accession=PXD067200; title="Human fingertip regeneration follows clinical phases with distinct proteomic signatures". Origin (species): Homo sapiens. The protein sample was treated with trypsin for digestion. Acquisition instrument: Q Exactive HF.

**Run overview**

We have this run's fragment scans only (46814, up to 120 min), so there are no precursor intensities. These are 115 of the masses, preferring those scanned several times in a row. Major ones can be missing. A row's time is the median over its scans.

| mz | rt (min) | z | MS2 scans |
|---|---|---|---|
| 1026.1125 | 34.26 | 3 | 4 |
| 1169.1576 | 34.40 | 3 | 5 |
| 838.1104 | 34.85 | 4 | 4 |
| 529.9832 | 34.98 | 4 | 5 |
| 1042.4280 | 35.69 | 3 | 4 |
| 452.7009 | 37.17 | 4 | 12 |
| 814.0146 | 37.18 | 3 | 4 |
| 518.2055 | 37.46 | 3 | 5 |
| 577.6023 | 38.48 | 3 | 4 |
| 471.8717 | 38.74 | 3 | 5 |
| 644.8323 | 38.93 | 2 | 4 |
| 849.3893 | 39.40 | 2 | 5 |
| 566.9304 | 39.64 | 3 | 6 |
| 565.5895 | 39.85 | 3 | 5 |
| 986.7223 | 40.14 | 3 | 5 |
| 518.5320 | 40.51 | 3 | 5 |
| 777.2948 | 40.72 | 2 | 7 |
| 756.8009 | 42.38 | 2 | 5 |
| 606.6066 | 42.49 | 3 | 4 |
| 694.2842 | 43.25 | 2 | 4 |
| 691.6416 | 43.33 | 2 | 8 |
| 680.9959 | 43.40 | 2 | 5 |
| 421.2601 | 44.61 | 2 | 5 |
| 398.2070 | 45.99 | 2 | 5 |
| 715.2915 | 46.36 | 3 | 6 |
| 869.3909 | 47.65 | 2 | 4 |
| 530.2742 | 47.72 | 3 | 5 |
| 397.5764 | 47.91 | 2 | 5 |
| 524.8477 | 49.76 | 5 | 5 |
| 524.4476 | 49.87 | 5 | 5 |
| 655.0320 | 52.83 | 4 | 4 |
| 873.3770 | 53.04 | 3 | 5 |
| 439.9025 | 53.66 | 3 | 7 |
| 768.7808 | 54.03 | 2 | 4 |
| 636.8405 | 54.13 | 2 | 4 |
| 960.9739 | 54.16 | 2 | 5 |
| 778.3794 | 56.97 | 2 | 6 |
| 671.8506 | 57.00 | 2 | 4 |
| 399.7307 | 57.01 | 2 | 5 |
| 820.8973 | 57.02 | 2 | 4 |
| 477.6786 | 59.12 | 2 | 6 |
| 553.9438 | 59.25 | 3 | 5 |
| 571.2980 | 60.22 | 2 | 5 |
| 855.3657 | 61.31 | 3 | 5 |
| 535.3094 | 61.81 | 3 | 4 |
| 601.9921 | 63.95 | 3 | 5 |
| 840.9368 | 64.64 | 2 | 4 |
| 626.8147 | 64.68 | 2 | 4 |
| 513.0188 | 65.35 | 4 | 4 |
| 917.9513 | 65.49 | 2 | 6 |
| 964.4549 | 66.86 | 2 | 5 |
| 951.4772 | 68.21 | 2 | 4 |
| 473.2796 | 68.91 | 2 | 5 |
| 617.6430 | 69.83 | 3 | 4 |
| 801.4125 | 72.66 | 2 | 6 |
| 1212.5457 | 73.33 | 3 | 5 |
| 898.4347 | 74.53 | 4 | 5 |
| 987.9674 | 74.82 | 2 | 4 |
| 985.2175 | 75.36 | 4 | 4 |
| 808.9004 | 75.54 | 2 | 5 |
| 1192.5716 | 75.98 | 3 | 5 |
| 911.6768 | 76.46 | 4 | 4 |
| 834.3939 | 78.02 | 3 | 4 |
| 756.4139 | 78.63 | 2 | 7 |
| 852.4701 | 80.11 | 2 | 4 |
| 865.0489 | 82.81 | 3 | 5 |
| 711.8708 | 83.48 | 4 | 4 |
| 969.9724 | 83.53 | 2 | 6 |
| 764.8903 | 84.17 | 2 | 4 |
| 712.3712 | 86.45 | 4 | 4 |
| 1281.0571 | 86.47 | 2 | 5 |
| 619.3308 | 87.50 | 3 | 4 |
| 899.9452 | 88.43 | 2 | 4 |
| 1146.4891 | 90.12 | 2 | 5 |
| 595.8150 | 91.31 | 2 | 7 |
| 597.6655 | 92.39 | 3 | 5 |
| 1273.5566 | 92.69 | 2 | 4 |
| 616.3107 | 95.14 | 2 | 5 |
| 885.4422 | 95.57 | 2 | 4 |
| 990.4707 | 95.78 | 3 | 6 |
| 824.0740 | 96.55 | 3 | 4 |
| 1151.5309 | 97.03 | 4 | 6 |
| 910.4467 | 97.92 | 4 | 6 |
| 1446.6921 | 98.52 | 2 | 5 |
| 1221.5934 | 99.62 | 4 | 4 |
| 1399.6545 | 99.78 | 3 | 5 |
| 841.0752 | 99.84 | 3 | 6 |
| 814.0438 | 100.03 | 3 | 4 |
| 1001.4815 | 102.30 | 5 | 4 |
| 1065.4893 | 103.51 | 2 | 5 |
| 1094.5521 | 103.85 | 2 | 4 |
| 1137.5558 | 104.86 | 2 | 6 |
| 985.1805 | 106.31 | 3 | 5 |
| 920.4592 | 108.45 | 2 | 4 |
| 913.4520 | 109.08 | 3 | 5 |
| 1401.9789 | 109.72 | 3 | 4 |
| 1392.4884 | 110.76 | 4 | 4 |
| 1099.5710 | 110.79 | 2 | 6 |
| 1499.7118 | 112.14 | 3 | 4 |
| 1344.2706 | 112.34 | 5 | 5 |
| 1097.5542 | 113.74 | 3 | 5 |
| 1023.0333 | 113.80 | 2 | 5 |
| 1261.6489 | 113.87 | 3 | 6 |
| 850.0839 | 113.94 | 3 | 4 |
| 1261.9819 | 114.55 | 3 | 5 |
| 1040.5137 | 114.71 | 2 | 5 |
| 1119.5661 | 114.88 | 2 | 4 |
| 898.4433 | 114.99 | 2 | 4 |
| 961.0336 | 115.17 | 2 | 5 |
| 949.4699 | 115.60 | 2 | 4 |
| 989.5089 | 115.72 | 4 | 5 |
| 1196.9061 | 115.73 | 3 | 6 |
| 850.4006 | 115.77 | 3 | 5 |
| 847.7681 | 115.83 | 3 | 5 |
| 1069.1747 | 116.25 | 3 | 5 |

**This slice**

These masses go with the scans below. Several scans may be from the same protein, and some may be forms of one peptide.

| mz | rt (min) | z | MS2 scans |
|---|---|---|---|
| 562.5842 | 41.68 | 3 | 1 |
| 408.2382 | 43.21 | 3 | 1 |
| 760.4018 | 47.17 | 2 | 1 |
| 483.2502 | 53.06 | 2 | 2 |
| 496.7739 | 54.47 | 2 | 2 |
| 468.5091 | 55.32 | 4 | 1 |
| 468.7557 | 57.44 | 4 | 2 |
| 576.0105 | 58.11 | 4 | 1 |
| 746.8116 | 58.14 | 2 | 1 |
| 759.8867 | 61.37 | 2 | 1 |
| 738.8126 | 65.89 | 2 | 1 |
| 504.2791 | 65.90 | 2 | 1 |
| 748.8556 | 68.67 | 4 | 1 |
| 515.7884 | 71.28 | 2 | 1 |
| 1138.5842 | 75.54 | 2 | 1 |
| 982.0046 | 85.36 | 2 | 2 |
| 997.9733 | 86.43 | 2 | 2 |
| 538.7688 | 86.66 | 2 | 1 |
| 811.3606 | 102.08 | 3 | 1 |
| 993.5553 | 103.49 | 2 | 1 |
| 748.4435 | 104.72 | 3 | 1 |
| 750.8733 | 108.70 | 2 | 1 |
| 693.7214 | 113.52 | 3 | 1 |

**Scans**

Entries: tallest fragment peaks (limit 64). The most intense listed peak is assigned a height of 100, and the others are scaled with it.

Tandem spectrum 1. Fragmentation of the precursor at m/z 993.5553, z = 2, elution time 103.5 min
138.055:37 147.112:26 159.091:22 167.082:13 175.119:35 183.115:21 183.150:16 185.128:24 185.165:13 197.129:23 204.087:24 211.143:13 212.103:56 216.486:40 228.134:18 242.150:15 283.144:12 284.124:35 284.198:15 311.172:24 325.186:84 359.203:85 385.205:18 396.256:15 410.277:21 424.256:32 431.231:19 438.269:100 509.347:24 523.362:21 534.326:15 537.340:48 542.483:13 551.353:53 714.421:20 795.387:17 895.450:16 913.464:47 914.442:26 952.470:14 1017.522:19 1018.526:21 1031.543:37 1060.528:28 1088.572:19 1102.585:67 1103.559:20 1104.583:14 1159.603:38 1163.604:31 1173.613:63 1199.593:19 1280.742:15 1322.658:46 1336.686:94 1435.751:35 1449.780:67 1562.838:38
Top candidate: (fo)-APKLLIYAASSLQSGVPSR (medium, 70%); else APK(fo)LLIYAASSLQSGVPSR (very low, 20%)
From: Immunoglobulin kappa variable 1-39 (IGKV1-39, P01597) (or a close relative)
Peak labels, taking the likeliest candidate: 175.119 [y1]; 325.186 [b3]; 359.203 [y3]; 410.277 [a4]; 438.269 [b4]; 523.362 [a5]; 534.326 [b5-NH3]; 551.353 [b5]; 913.464 [y9-NH3]; 1017.522 [y10]; 1018.526 [y10 13C]; 1088.572 [y11]; 1159.603 [y12]; 1322.658 [y13]; 1435.751 [y14]

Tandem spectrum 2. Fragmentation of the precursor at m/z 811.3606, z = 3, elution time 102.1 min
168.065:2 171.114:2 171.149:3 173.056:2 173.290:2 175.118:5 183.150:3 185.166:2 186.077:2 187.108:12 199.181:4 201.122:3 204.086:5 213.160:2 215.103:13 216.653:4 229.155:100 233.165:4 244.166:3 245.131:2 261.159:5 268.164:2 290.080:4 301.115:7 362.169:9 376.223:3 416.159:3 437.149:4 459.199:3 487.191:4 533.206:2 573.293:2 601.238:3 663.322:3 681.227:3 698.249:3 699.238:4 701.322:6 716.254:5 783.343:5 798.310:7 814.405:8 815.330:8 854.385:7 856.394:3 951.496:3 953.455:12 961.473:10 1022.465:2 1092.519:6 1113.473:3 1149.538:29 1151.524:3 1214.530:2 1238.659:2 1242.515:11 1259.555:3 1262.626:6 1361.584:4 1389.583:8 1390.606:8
Top candidate: N(deam)GQWNDVPC(cam)STSHLAVC(cam)EFPI (fairly high, 85%)
From: Mannose-binding protein C (MBL2, P11226)
Peak labels: 173.056 [b2]; 229.155 [y2]; 301.115 [b3]; 376.223 [y3]; 416.159 [internal-WND]; 437.149 [internal-C(cam)EF]; 459.199 [a4]; 487.191 [b4]; 533.206 [internal-PC(cam)STS]; 601.238 [b5]; 698.249 [b6-H2O]; 699.238 [b6-NH3]; 716.254 [b6]; 798.310 [b7-NH3]; 815.330 [b7]

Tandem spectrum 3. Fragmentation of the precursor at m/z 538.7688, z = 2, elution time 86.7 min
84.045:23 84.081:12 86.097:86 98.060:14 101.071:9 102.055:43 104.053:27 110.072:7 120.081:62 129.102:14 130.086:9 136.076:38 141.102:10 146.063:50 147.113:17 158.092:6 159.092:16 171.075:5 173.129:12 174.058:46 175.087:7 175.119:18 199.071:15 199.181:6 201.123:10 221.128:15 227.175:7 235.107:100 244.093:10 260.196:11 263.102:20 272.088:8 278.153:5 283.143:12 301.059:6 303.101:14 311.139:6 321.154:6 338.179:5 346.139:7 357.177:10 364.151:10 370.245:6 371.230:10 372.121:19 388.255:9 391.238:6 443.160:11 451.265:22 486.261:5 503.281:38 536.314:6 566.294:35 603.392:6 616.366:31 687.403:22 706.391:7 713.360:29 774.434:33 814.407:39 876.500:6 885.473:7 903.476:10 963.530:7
Top candidate: (+26)-M(ox)ESALDQLK (fairly high, 90%)
From: Transaldolase (TALDO1, P37837)
Peak labels: 84.045 [immonium E-H2O]; 84.081 [immonium K-NH3]; 86.097 [immonium L/I]; 101.071 [immonium Q]; 102.055 [immonium E]; 104.053 [immonium M]; 129.102 [y1-H2O]; 130.086 [y1-NH3]; 146.063 [a1]; 147.113 [y1]; 174.058 [b1]; 260.196 [y2]; 303.101 [b2]; 357.177 [internal-LDQ]; 370.245 [y3-H2O]; 371.230 [y3-NH3]; 372.121 [b3-H2O]; 388.255 [y3]; 443.160 [b4-H2O]; 503.281 [y4]; 616.366 [y5]; 687.403 [y6]; 774.434 [y7]; 885.473 [y8-H2O]; 903.476 [y8]

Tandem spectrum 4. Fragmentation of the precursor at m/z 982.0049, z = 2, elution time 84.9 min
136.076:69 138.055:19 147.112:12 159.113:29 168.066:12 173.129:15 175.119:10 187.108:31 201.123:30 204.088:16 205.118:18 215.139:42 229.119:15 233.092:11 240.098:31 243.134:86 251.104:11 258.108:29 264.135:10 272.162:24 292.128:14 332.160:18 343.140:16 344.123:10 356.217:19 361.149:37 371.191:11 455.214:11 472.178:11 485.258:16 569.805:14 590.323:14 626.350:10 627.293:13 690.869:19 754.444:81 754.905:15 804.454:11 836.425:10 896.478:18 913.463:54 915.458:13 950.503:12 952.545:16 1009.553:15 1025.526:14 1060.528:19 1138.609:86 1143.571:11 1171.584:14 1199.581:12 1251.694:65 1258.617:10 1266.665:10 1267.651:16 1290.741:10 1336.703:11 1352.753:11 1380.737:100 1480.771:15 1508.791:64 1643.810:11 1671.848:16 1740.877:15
Top candidate: LELELRPTGEIEQYSVS (high, 99%)
From: Apolipoprotein B-100 (APOB, P04114)
Peak labels: 136.076 [immonium Y]; 187.108 [y2-H2O]; 205.118 [y2]; 215.139 [a2]; 233.092 [internal-YS-H2O]; 240.098 [internal-EQ-H2O]; 243.134 [b2]; 251.104 [internal-YS]; 258.108 [internal-EQ]; 264.135 [internal-QY-CO]; 292.128 [internal-QY]; 356.217 [b3]; 371.191 [internal-IEQ]; 455.214 [y4]; 485.258 [b4]; 569.805 [b10++]; 626.350 [b11++]; 627.293 [internal-PTGEIE]; 690.869 [b12++]; 754.444 [b6]; 754.905 [b13++]; 836.425 [b14++]; 952.545 [b8]; 1138.609 [b10]; 1251.694 [b11]; 1380.737 [b12]; 1508.791 [b13]; 1671.848 [b14]; 1740.877 [b15-H2O]

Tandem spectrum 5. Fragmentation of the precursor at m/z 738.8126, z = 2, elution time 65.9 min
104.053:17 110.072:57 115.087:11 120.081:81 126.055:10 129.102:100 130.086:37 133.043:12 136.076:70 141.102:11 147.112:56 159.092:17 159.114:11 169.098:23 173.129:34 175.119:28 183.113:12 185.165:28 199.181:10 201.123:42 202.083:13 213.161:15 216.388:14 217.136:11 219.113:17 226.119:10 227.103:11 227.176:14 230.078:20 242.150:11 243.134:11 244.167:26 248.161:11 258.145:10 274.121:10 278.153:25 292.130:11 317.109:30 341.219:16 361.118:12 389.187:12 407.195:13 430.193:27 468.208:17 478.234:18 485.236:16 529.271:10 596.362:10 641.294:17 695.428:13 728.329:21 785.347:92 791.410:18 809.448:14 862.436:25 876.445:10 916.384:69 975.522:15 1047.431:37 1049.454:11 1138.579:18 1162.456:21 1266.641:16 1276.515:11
Top candidate: LSNDMMGSYAEMK (high, 99%)
From: Apolipoprotein B-100 (APOB, P04114)
Peak labels: 104.053 [immonium M]; 129.102 [y1-H2O]; 130.086 [y1-NH3]; 136.076 [immonium Y]; 147.112 [y1]; 173.129 [a2]; 183.113 [b2-H2O]; 201.123 [b2]; 202.083 [internal-SN]; 230.078 [internal-ND]; 278.153 [y2]; 317.109 [internal-SND]; 361.118 [internal-NDM]; 389.187 [y3-H2O]; 407.195 [y3]; 430.193 [b4]; 478.234 [y4]; 641.294 [y5]; 728.329 [y6]; 785.347 [y7]; 916.384 [y8]; 1047.431 [y9]; 1162.456 [y10]; 1276.515 [y11]

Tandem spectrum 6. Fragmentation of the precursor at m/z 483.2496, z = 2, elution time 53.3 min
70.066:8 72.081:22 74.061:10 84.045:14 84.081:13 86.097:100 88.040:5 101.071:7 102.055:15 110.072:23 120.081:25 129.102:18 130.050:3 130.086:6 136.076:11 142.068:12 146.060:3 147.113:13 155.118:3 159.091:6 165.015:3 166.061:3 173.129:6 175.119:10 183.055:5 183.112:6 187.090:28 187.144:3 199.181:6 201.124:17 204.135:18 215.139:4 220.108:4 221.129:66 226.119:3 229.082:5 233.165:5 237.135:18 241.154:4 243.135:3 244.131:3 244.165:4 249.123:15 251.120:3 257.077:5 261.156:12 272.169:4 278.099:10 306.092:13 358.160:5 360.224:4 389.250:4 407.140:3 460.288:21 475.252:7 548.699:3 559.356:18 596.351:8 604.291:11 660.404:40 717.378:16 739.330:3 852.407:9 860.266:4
Top candidate: TFIEDVNK (high, 99%)
From: Apolipoprotein B-100 (APOB, P04114)
Peak labels: 72.081 [immonium V]; 74.061 [a1]; 84.045 [immonium E-H2O]; 84.081 [immonium K-NH3]; 86.097 [immonium L/I]; 88.040 [immonium D]; 102.055 [immonium E]; 120.081 [immonium F]; 129.102 [y1-H2O]; 130.086 [y1-NH3]; 147.113 [y1]; 215.139 [internal-IE-CO]; 221.129 [a2]; 243.135 [internal-IE]; 244.131 [y2-NH3]; 249.123 [b2]; 261.156 [y2]; 358.160 [internal-IED]; 360.224 [y3]; 475.252 [y4]; 604.291 [y5]; 717.378 [y6]

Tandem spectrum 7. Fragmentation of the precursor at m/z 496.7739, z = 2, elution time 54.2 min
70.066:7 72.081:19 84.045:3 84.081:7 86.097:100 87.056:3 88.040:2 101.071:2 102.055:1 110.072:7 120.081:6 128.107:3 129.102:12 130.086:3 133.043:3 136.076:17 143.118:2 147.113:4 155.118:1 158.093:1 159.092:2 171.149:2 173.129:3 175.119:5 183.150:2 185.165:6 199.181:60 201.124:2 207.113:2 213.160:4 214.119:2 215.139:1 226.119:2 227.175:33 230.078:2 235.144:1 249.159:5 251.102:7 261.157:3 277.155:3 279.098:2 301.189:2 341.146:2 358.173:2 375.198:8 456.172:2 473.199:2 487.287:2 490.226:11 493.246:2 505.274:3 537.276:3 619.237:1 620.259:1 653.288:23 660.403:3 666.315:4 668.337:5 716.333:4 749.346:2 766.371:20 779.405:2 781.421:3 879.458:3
Top candidate: LLIYDNNK (high, 99%)
From: Immunoglobulin lambda variable 1-51 (IGLV1-51, P01701)
Peak labels: 84.081 [immonium K-NH3]; 86.097 [immonium L/I]; 87.056 [immonium N]; 88.040 [immonium D]; 129.102 [y1-H2O]; 130.086 [y1-NH3]; 136.076 [immonium Y]; 147.113 [y1]; 199.181 [a2]; 227.175 [b2]; 230.078 [internal-DN]; 249.159 [internal-IY-CO]; 251.102 [internal-YD-CO]; 261.157 [y2]; 277.155 [internal-IY]; 279.098 [internal-YD]; 358.173 [y3-NH3]; 375.198 [y3]; 473.199 [y4-NH3]; 490.226 [y4]; 653.288 [y5]; 749.346 [y6-NH3]; 766.371 [y6]; 879.458 [y7]

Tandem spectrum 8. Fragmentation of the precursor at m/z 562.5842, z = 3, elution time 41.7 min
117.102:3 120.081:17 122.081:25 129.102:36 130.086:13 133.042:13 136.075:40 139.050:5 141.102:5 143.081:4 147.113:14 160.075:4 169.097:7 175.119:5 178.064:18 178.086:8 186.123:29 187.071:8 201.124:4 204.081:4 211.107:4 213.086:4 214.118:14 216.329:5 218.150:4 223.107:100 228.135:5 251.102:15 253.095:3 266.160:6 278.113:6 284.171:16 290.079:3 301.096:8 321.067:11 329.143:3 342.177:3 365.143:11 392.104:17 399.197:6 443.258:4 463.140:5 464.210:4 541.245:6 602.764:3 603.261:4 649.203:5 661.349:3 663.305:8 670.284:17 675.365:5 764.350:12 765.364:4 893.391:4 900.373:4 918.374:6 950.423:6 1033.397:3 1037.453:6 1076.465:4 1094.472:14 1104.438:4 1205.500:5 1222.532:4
Top candidate: SYNVQGSGETTYDHK (high, 99%)
From: Apolipoprotein B-100 (APOB, P04114)
Peak labels: 129.102 [y1-H2O]; 130.086 [y1-NH3]; 136.075 [immonium Y]; 147.113 [y1]; 186.123 [internal-NV-CO]; 187.071 [internal-GE]; 214.118 [internal-NV]; 223.107 [a2]; 228.135 [internal-VQ]; 251.102 [b2]; 266.160 [y2-H2O]; 278.113 [internal-YN]; 284.171 [y2]; 342.177 [internal-NVQ]; 365.143 [b3]; 399.197 [y3]; 464.210 [b4]; 602.764 [y11-H2O++]; 603.261 [y11-NH3++]; 663.305 [y5]; 764.350 [y6]; 893.391 [y7]; 950.423 [y8]; 1037.453 [y9]; 1076.465 [y10-H2O]; 1094.472 [y10]; 1205.500 [y11-NH3]; 1222.532 [y11]

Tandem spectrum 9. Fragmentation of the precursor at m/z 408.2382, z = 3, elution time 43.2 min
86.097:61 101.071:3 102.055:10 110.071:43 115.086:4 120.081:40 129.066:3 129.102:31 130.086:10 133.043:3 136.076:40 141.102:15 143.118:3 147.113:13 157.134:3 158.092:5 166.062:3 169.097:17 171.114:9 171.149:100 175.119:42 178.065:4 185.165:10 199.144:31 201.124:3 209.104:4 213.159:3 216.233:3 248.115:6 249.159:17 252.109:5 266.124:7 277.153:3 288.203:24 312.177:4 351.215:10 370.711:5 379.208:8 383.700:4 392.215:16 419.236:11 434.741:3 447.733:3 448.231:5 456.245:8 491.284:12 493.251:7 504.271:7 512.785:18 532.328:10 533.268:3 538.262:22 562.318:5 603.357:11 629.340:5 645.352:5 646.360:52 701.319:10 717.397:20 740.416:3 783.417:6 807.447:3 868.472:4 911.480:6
Top candidate: VVLGAHNLSR(cit)R (fairly high, 90%)
From: Neutrophil elastase (ELANE, P08246)
Peak labels: 86.097 [immonium L/I]; 101.071 [internal-GA-CO]; 110.071 [immonium H]; 129.066 [internal-GA]; 143.118 [internal-LG-CO]; 158.092 [y1-NH3]; 171.114 [internal-LG]; 171.149 [a2]; 175.119 [y1]; 185.165 [internal-VL-CO]; 199.144 [b2]; 201.124 [internal-LS]; 209.104 [internal-AH]; 213.159 [internal-VL]; 252.109 [internal-HN]; 266.124 [internal-GAH]; 379.208 [internal-LGAH]; 383.700 [y6-NH3++]; 392.215 [y6++]; 419.236 [y3]; 447.733 [y8-NH3++]; 456.245 [y8++]; 504.271 [y9-NH3++]; 512.785 [y9++]; 562.318 [y10++]; 629.340 [y5-NH3]; 646.360 [y5]; 783.417 [y6]; 911.480 [y8]

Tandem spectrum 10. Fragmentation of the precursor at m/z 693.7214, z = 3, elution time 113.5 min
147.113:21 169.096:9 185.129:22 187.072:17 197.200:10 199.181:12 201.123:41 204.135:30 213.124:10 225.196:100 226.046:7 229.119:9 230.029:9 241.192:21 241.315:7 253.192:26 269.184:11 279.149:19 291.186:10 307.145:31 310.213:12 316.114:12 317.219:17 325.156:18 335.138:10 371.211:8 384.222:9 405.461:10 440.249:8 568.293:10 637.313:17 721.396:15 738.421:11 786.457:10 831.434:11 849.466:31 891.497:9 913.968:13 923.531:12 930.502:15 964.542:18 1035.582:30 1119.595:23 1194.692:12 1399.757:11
Top candidate: (+26)-ILGEELGFASLHDLQLLGK (fairly high, 85%)
From: Apolipoprotein B-100 (APOB, P04114)
Peak labels: 147.113 [y1]; 204.135 [y2]; 225.196 [a2]; 253.192 [b2]; 310.213 [b3]; 316.114 [internal-GEE]; 317.219 [y3]; 568.293 [b5]; 923.531 [y8]; 1194.692 [y11]

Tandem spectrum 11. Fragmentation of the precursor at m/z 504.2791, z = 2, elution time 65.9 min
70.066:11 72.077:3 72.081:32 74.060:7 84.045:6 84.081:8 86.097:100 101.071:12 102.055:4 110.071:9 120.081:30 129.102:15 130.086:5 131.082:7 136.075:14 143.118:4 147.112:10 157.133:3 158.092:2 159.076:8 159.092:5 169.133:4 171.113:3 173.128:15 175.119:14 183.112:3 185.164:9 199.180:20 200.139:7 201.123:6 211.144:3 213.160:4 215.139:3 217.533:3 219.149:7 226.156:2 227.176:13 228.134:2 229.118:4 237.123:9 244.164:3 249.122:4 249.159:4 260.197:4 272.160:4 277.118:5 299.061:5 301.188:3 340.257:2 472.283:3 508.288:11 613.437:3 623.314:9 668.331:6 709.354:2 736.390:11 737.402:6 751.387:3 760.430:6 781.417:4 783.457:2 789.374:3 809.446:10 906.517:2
Top candidate: TGIIDYGIR (high, 99%)
From: Tumor necrosis factor-inducible gene 6 protein (TNFAIP6, P98066)
Peak labels: 74.060 [a1]; 86.097 [immonium L/I]; 131.082 [a2]; 136.075 [immonium Y]; 158.092 [y1-NH3]; 159.076 [b2]; 175.119 [y1]; 244.164 [a3]; 272.160 [b3]; 508.288 [y4]; 623.314 [y5]

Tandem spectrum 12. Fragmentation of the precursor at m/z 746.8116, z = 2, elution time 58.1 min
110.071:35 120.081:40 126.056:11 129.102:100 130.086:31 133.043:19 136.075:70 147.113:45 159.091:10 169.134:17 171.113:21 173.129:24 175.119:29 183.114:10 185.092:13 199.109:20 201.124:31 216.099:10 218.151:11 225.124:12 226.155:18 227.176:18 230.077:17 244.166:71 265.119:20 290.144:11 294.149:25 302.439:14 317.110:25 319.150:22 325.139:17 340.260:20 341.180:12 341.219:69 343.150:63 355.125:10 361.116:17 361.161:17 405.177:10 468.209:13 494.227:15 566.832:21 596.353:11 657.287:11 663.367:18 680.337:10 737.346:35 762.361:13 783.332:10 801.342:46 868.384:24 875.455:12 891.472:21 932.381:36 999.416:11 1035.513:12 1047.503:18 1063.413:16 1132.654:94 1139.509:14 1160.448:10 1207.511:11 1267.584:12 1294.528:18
Relative to scan 5, this peptide measures about 16.00 Da heavier. The peaks in common include scan 5's b2 and y1. Shifted by that mass: that scan's y2 to 294.149, y4 to 494.227, y5 to 657.287, y7 to 801.342, y8 to 932.381.
Top candidate: LSNDMMGSYAEM(ox)K (high, 99%)
From: Apolipoprotein B-100 (APOB, P04114)
Peak labels: 129.102 [y1-H2O]; 130.086 [y1-NH3]; 136.075 [immonium Y]; 147.113 [y1]; 173.129 [a2]; 183.114 [b2-H2O]; 201.124 [b2]; 294.149 [y2]; 317.110 [internal-SND]; 361.116 [internal-NDM]; 405.177 [y3-H2O]; 494.227 [y4]; 657.287 [y5]; 737.346 [y7-CH4SO]; 783.332 [y7-H2O]; 801.342 [y7]; 868.384 [y8-CH4SO]; 932.381 [y8]; 1063.413 [y9]; 1160.448 [y10-H2O]

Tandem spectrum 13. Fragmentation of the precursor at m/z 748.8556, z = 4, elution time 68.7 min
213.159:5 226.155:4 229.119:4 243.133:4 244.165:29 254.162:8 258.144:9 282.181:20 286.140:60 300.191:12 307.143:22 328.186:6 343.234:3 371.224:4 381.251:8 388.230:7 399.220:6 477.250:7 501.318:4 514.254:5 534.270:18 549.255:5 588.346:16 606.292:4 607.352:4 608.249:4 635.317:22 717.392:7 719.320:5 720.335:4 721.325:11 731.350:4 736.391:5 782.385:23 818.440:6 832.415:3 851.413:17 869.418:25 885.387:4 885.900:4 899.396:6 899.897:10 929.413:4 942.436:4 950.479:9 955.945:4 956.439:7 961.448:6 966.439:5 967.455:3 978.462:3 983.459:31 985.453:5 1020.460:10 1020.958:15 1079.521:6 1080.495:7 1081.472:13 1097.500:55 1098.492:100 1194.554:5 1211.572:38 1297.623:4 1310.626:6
Top candidate: none found

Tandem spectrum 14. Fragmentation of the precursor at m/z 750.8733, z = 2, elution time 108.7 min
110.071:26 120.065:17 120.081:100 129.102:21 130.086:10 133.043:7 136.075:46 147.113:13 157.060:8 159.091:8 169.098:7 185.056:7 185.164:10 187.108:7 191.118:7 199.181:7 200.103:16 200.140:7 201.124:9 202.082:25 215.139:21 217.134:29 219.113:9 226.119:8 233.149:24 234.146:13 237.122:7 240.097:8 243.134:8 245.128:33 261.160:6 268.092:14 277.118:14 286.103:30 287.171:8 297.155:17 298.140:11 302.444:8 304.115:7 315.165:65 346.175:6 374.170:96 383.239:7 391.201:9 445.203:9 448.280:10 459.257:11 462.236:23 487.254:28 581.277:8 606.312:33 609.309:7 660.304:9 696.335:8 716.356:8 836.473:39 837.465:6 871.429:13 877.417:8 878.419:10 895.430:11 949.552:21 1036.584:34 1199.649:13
Top candidate: NSLFFSAQPFEIT (high, 99%)
From: Apolipoprotein B-100 (APOB, P04114)
Peak labels: 120.065 [y1]; 120.081 [immonium F]; 185.056 [b2-NH3]; 202.082 [b2]; 215.139 [y2-H2O]; 233.149 [y2]; 287.171 [a3]; 297.155 [b3-H2O]; 298.140 [b3-NH3]; 315.165 [b3]; 374.170 [internal-PFE]; 445.203 [b4-NH3]; 462.236 [b4]; 487.254 [internal-PFEI]; 606.312 [y5]; 609.309 [b5]; 696.335 [b6]; 716.356 [y6-H2O]; 877.417 [b8-H2O]; 895.430 [b8]

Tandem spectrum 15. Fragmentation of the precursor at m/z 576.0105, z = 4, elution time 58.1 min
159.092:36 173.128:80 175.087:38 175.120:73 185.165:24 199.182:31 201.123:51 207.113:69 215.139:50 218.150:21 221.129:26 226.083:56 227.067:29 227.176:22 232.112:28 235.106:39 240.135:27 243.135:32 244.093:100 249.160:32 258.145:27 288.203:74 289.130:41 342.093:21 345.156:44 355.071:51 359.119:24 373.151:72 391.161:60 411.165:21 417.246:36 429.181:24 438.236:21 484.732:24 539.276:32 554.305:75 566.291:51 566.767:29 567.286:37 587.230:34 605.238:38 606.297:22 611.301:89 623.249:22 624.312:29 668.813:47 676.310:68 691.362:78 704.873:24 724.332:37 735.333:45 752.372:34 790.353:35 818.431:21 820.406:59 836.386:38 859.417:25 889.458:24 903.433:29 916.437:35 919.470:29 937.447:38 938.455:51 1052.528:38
Top candidate: ENFMTVDQDGSGTVEHHELR (high, 99%)
From: Grancalcin (GCA, P28676)
Peak labels: 175.120 [y1]; 226.083 [b2-H2O]; 227.067 [b2-NH3]; 240.135 [internal-GTV-H2O]; 244.093 [b2]; 258.145 [internal-GTV]; 288.203 [y2]; 359.119 [internal-DQD]; 373.151 [b3-H2O]; 391.161 [b3]; 417.246 [y3]; 539.276 [y9++]; 554.305 [y4]; 605.238 [b5-H2O]; 611.301 [y11++]; 623.249 [b5]; 668.813 [y12++]; 691.362 [y5]; 724.332 [y13-NH3++]; 790.353 [y14++]; 820.406 [y6]; 919.470 [y7]

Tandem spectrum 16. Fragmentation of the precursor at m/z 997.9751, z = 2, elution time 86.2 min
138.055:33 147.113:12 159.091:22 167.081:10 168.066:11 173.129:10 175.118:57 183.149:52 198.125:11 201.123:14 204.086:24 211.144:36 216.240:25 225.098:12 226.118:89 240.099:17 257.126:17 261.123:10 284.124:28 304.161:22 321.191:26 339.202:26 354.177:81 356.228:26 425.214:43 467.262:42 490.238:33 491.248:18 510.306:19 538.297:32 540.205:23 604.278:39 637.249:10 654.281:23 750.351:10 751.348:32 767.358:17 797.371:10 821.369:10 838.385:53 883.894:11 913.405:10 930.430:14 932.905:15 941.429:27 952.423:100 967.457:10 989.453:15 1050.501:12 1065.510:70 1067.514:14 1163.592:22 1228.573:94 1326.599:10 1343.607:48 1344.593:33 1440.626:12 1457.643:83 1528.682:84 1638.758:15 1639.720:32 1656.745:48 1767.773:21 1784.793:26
Top candidate: LPQQANDYLNSFNWER (high, 99%)
From: Apolipoprotein B-100 (APOB, P04114)
Peak labels: 159.091 [immonium W]; 175.118 [y1]; 183.149 [a2]; 198.125 [internal-PQ-CO]; 211.144 [b2]; 226.118 [internal-PQ]; 257.126 [internal-QQ]; 304.161 [y2]; 321.191 [b3-H2O]; 339.202 [b3]; 354.177 [internal-PQQ]; 425.214 [internal-PQQA]; 467.262 [b4]; 490.238 [y3]; 510.306 [a5]; 538.297 [b5]; 604.278 [y4]; 654.281 [internal-PQQAND]; 750.351 [b7-NH3]; 751.348 [y5]; 767.358 [b7]; 838.385 [y6]; 883.894 [y14-H2O++]; 913.405 [b8-NH3]; 930.430 [b8]; 932.905 [y15-NH3++]; 941.429 [y15++]; 952.423 [y7]; 989.453 [precursor-NH3++]; 1065.510 [y8]; 1228.573 [y9]; 1343.607 [y10]; 1440.626 [y11-NH3]; 1457.643 [y11]; 1528.682 [y12]; 1639.720 [y13-NH3]; 1656.745 [y13]; 1767.773 [y14-NH3]; 1784.793 [y14]

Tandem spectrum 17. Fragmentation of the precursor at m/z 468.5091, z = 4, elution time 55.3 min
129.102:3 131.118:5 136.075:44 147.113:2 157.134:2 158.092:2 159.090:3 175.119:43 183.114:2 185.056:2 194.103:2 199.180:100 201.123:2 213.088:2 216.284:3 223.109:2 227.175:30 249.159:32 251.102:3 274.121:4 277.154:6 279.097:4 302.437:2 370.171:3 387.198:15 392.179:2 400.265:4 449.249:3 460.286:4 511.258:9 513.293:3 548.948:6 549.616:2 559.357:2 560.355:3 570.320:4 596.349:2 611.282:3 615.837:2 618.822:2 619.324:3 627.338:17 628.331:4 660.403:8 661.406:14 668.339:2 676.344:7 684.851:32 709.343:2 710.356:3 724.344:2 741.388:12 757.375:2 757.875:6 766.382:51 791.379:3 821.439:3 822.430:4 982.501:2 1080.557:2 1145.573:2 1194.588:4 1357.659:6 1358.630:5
Top candidate: LLIYDNNKRPSGIPDR (high, 99%)
From: Immunoglobulin lambda variable 1-51 (IGLV1-51, P01701)
Peak labels: 136.075 [immonium Y]; 158.092 [y1-NH3]; 175.119 [y1]; 194.103 [y3++]; 199.180 [a2]; 213.088 [internal-PD]; 227.175 [b2]; 249.159 [internal-IY-CO]; 251.102 [internal-YD-CO]; 277.154 [internal-IY]; 279.097 [internal-YD]; 370.171 [y3-NH3]; 387.198 [y3]; 392.179 [internal-IYD]; 449.249 [y8++]; 511.258 [y13+++]; 513.293 [y9++]; 548.948 [y14+++]; 570.320 [y10++]; 618.822 [y11-NH3++]; 619.324 [y11-NH3++ 13C]; 627.338 [y11++]; 676.344 [y12-NH3++]; 684.851 [y12++]; 741.388 [y7]; 757.375 [y13-H2O++]; 757.875 [y13-NH3++]; 766.382 [y13++]

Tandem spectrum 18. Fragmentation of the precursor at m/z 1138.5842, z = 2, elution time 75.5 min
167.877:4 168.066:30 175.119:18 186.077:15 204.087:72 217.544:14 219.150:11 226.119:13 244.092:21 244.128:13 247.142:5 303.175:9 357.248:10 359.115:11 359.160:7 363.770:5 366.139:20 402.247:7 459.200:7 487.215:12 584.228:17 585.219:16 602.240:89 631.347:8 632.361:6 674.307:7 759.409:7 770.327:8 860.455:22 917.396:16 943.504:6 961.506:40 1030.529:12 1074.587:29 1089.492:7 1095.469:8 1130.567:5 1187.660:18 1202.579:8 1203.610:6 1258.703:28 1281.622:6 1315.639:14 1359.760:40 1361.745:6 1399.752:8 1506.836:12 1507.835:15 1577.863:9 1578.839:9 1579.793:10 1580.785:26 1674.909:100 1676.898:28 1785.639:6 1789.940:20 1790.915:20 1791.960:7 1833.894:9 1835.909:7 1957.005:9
Top candidate: NEDKDPAFTALLTTQTQVQR (high, 99%)
From: Cysteine-rich secretory protein 3 (CRISP3, P54108)
Peak labels: 175.119 [y1]; 244.092 [b2]; 244.128 [internal-DK]; 303.175 [y2]; 359.115 [b3]; 402.247 [y3]; 487.215 [b4]; 584.228 [b5-H2O]; 585.219 [b5-NH3]; 602.240 [b5]; 631.347 [y5]; 759.409 [y6]; 770.327 [b7]; 860.455 [y7]; 917.396 [b8]; 943.504 [y8-H2O]; 961.506 [y8]; 1074.587 [y9]; 1089.492 [b10]; 1187.660 [y10]; 1202.579 [b11]; 1258.703 [y11]; 1315.639 [b12]; 1359.760 [y12]; 1506.836 [y13]; 1507.835 [y13 13C]; 1577.863 [y14]; 1674.909 [y15]; 1789.940 [y16]

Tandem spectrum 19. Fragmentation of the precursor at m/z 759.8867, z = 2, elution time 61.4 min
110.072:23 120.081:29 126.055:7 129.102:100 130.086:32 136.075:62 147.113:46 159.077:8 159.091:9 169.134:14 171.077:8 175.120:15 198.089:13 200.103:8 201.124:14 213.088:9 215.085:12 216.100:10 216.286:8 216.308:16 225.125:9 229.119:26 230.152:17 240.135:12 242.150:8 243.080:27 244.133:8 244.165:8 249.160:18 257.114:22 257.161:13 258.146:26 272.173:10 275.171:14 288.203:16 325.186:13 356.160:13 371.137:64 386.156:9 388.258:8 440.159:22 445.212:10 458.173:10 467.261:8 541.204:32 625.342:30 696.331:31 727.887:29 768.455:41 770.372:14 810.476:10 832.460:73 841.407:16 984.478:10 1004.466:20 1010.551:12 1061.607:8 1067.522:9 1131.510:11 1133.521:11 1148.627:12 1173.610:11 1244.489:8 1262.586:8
Top candidate: C(pyrocam)VQSTKPSLM(ox)IQK (medium, 75%)
From: Apolipoprotein B-100 (APOB, P04114), if the peptide is right
Peak labels: 129.102 [y1-H2O]; 130.086 [y1-NH3]; 147.113 [y1]; 215.085 [a2]; 243.080 [b2]; 257.161 [y2-H2O]; 258.146 [y2-NH3]; 275.171 [y2]; 371.137 [b3]; 388.258 [y3]; 440.159 [b4-H2O]; 445.212 [internal-PSLM(ox)]; 458.173 [b4]; 541.204 [b5-H2O]; 727.887 [precursor-CH4SO++]; 832.460 [y7]; 984.478 [b9]; 1061.607 [y9]; 1067.522 [b10-CH4SO]; 1131.510 [b10]; 1148.627 [y10]

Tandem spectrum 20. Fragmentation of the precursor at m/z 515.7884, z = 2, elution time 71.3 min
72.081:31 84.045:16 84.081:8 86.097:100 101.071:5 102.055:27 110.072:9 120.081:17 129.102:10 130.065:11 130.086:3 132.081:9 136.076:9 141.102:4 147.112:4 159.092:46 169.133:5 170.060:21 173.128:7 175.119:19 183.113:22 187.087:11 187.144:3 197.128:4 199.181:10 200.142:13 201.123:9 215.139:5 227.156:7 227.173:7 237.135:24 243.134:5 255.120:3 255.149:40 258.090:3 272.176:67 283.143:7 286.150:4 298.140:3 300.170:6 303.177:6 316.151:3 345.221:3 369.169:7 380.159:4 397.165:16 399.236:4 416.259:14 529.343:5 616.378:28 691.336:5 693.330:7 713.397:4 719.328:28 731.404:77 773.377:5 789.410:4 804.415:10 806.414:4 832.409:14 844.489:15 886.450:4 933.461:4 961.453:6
Top candidate: WIDSIIQR (high, 99%)
From: Neutrophil elastase (ELANE, P08246)
Peak labels: 84.045 [immonium Q-NH3]; 86.097 [immonium L/I]; 101.071 [immonium Q]; 159.092 [immonium W]; 173.128 [internal-SI-CO]; 175.119 [y1]; 183.113 [internal-SI-H2O]; 199.181 [internal-II-CO]; 201.123 [internal-SI]; 227.173 [internal-II]; 272.176 [a2]; 286.150 [y2-NH3]; 298.140 [internal-IDS-H2O]; 300.170 [b2]; 303.177 [y2]; 316.151 [internal-IDS]; 399.236 [y3-NH3]; 416.259 [y3]; 529.343 [y4]; 616.378 [y5]; 713.397 [y6-H2O]; 731.404 [y6]; 844.489 [y7]

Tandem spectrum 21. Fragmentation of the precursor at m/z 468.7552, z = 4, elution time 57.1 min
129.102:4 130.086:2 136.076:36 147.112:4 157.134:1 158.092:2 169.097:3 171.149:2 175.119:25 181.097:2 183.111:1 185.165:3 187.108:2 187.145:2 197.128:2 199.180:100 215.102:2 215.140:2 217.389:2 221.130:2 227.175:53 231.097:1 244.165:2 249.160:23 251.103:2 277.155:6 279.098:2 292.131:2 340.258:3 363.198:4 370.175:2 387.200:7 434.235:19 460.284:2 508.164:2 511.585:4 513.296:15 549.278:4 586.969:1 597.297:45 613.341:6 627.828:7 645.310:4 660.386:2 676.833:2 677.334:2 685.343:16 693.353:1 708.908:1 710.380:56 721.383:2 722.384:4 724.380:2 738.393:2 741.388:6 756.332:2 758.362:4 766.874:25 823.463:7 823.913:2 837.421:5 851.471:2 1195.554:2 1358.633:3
Against scan 17, the neutral mass is about 0.98 Da heavier. Recurring here: scan 17's b2, y1, y3, y7 and y9++. Moved by the same mass, divided by the ion's charge: scan 17's y11++ to 627.828, y12++ to 685.343, y13++ to 766.874, y13+++ to 511.585, y14+++ to 549.278.
Top candidate: LLIYDNN(deam)KRPSGIPDR (low, 60%); else LLIYDN(deam)NKRPSGIPDR (low, 40%)
From: Immunoglobulin lambda variable 1-51 (IGLV1-51, P01701)
Peak labels, taking the likeliest candidate: 136.076 [immonium Y]; 158.092 [y1-NH3]; 175.119 [y1]; 199.180 [a2]; 227.175 [b2]; 249.160 [internal-IY-CO]; 251.103 [internal-YD-CO]; 277.155 [internal-IY]; 279.098 [internal-YD]; 340.258 [b3]; 370.175 [y3-NH3]; 387.200 [y3]; 508.164 [internal-YDNN(deam)]; 511.585 [y13+++]; 513.296 [y9++]; 549.278 [y14+++]; 586.969 [y15+++]; 627.828 [y11++]; 676.833 [y12-NH3++]; 677.334 [y12-NH3++ 13C]; 685.343 [y12++]; 741.388 [y7]; 758.362 [y13-NH3++]; 766.874 [y13++]

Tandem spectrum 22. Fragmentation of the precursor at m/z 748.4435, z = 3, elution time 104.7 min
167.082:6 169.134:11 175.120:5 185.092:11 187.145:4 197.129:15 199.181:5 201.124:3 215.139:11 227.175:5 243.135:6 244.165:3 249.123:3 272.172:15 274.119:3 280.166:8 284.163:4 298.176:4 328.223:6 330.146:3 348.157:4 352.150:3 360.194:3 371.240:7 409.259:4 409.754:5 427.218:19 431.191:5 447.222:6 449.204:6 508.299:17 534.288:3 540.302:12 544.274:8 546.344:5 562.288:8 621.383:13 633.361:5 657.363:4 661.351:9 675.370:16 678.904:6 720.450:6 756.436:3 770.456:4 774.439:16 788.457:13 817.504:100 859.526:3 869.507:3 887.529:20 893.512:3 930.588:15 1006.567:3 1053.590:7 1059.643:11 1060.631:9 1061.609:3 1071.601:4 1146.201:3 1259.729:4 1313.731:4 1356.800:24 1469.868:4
Top candidate: VPSYTLILPSLELPVLHVPR (high, 98%)
From: Apolipoprotein B-100 (APOB, P04114)
Peak labels: 167.082 [internal-PS-H2O]; 169.134 [a2]; 175.120 [y1]; 185.092 [internal-PS]; 187.145 [internal-TL-CO]; 197.129 [b2]; 199.181 [internal-LI-CO]; 201.124 [internal-SL]; 215.139 [internal-TL]; 227.175 [internal-LI]; 243.135 [internal-LE]; 272.172 [y2]; 280.166 [internal-LPS-H2O]; 284.163 [b3]; 298.176 [internal-LPS]; 328.223 [internal-TLI]; 330.146 [internal-PSY-H2O]; 348.157 [internal-PSY]; 352.150 [internal-SYT]; 371.240 [y3]; 409.259 [y7++]; 427.218 [internal-PSLE]; 447.222 [b4]; 449.204 [internal-PSYT]; 508.299 [y4]; 540.302 [internal-PSLEL]; 546.344 [internal-PVLHV]; 562.288 [internal-PSYTL]; 621.383 [y5]; 633.361 [a6]; 661.351 [b6]; 675.370 [internal-PSYTLI]; 678.904 [y12++]; 720.450 [y6]; 756.436 [b7-H2O]; 774.439 [b7]; 817.504 [y7]; 859.526 [a8]; 869.507 [b8-H2O]; 887.529 [b8]; 930.588 [y8]; 1053.590 [b10-H2O]; 1059.643 [y9]; 1071.601 [b10]; 1259.729 [y11]; 1313.731 [b12]; 1356.800 [y12]; 1469.868 [y13]

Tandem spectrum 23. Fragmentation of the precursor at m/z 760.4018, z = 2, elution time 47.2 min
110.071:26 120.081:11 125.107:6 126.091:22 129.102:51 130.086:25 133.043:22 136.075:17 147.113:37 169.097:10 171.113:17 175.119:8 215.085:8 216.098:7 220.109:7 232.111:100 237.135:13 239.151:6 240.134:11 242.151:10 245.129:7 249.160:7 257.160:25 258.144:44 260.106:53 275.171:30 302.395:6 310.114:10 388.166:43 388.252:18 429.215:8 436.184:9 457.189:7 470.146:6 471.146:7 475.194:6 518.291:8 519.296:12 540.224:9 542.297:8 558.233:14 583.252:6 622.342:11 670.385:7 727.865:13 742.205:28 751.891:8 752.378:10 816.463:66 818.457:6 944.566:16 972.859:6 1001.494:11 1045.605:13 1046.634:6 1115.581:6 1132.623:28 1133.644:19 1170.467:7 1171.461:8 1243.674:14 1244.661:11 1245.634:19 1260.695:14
Top candidate: C(cam)VQSTKPSLMIQK (high, 99%)
From: Apolipoprotein B-100 (APOB, P04114)
Peak labels: 129.102 [y1-H2O]; 130.086 [y1-NH3]; 133.043 [a1]; 147.113 [y1]; 216.098 [internal-QS]; 232.111 [a2]; 242.151 [internal-IQ]; 245.129 [internal-LM]; 257.160 [y2-H2O]; 258.144 [y2-NH3]; 260.106 [b2]; 275.171 [y2]; 388.166 [b3]; 388.252 [y3]; 429.215 [internal-PSLM]; 457.189 [b4-H2O]; 475.194 [b4]; 519.296 [y4]; 542.297 [internal-PSLMI]; 558.233 [b5-H2O]; 622.342 [y11-NH3++]; 751.891 [precursor-NH3++]; 816.463 [y7]; 944.566 [y8]; 1001.494 [b9]; 1045.605 [y9]; 1132.623 [y10]; 1243.674 [y11-NH3]; 1245.634 [b11]; 1260.695 [y11]

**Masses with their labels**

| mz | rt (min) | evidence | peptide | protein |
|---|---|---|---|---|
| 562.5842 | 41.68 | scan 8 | SYNVQGSGETTYDHK | APOB |
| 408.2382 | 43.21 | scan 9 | VVLGAHNLSR(cit)R | ELANE |
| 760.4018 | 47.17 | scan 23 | C(cam)VQSTKPSLMIQK | APOB |
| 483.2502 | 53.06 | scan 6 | TFIEDVNK | APOB |
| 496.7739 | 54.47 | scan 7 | LLIYDNNK | IGLV1-51 |
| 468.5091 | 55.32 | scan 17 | LLIYDNNKRPSGIPDR | IGLV1-51 |
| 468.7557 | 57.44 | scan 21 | LLIYDNN(deam)KRPSGIPDR (site uncertain) | IGLV1-51 |
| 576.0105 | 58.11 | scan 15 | ENFMTVDQDGSGTVEHHELR | GCA |
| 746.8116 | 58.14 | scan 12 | LSNDMMGSYAEM(ox)K | APOB |
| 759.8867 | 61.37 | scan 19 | C(pyrocam)VQSTKPSLM(ox)IQK (uncertain) | APOB, if the peptide is right |
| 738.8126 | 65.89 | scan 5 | LSNDMMGSYAEMK | APOB |
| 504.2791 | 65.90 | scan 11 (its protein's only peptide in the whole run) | TGIIDYGIR | TNFAIP6 (rests on one peptide) |
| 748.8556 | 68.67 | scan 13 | unassigned | - |
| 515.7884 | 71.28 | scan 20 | WIDSIIQR | ELANE |
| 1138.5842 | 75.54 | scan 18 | NEDKDPAFTALLTTQTQVQR | CRISP3 |
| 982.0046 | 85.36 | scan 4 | LELELRPTGEIEQYSVS | APOB |
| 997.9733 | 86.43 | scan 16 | LPQQANDYLNSFNWER | APOB |
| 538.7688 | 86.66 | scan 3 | (+26)-M(ox)ESALDQLK | TALDO1 |
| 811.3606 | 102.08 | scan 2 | N(deam)GQWNDVPC(cam)STSHLAVC(cam)EFPI | MBL2 |
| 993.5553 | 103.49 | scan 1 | (fo)-APKLLIYAASSLQSGVPSR (site uncertain) | IGKV1-39 (or a close relative) |
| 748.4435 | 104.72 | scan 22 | VPSYTLILPSLELPVLHVPR | APOB |
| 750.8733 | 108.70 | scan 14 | NSLFFSAQPFEIT | APOB |
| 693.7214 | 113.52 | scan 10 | (+26)-ILGEELGFASLHDLQLLGK | APOB |

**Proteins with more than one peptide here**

- Scans 4, 5, 6, 8, 10, 12, 14, 16, 22 and 23: 9 peptides of Apolipoprotein B-100 (APOB, P04114). These scans cover residues 513-525, 779-797, 1001-1017, 1401-1415, 1738-1750, 2118-2133, 2411-2418, 3035-3047 and 3292-3311 of its 4563 residues. Scan 19 may belong here too.
- Scans 7, 17 and 21: 2 peptides of Immunoglobulin lambda variable 1-51 (IGLV1-51, P01701). These scans cover residues 66-81 of its 117 residues.
- Scans 9 and 20: 2 peptides of Neutrophil elastase (ELANE, P08246). These scans cover residues 82-92 and 241-248 of its 267 residues.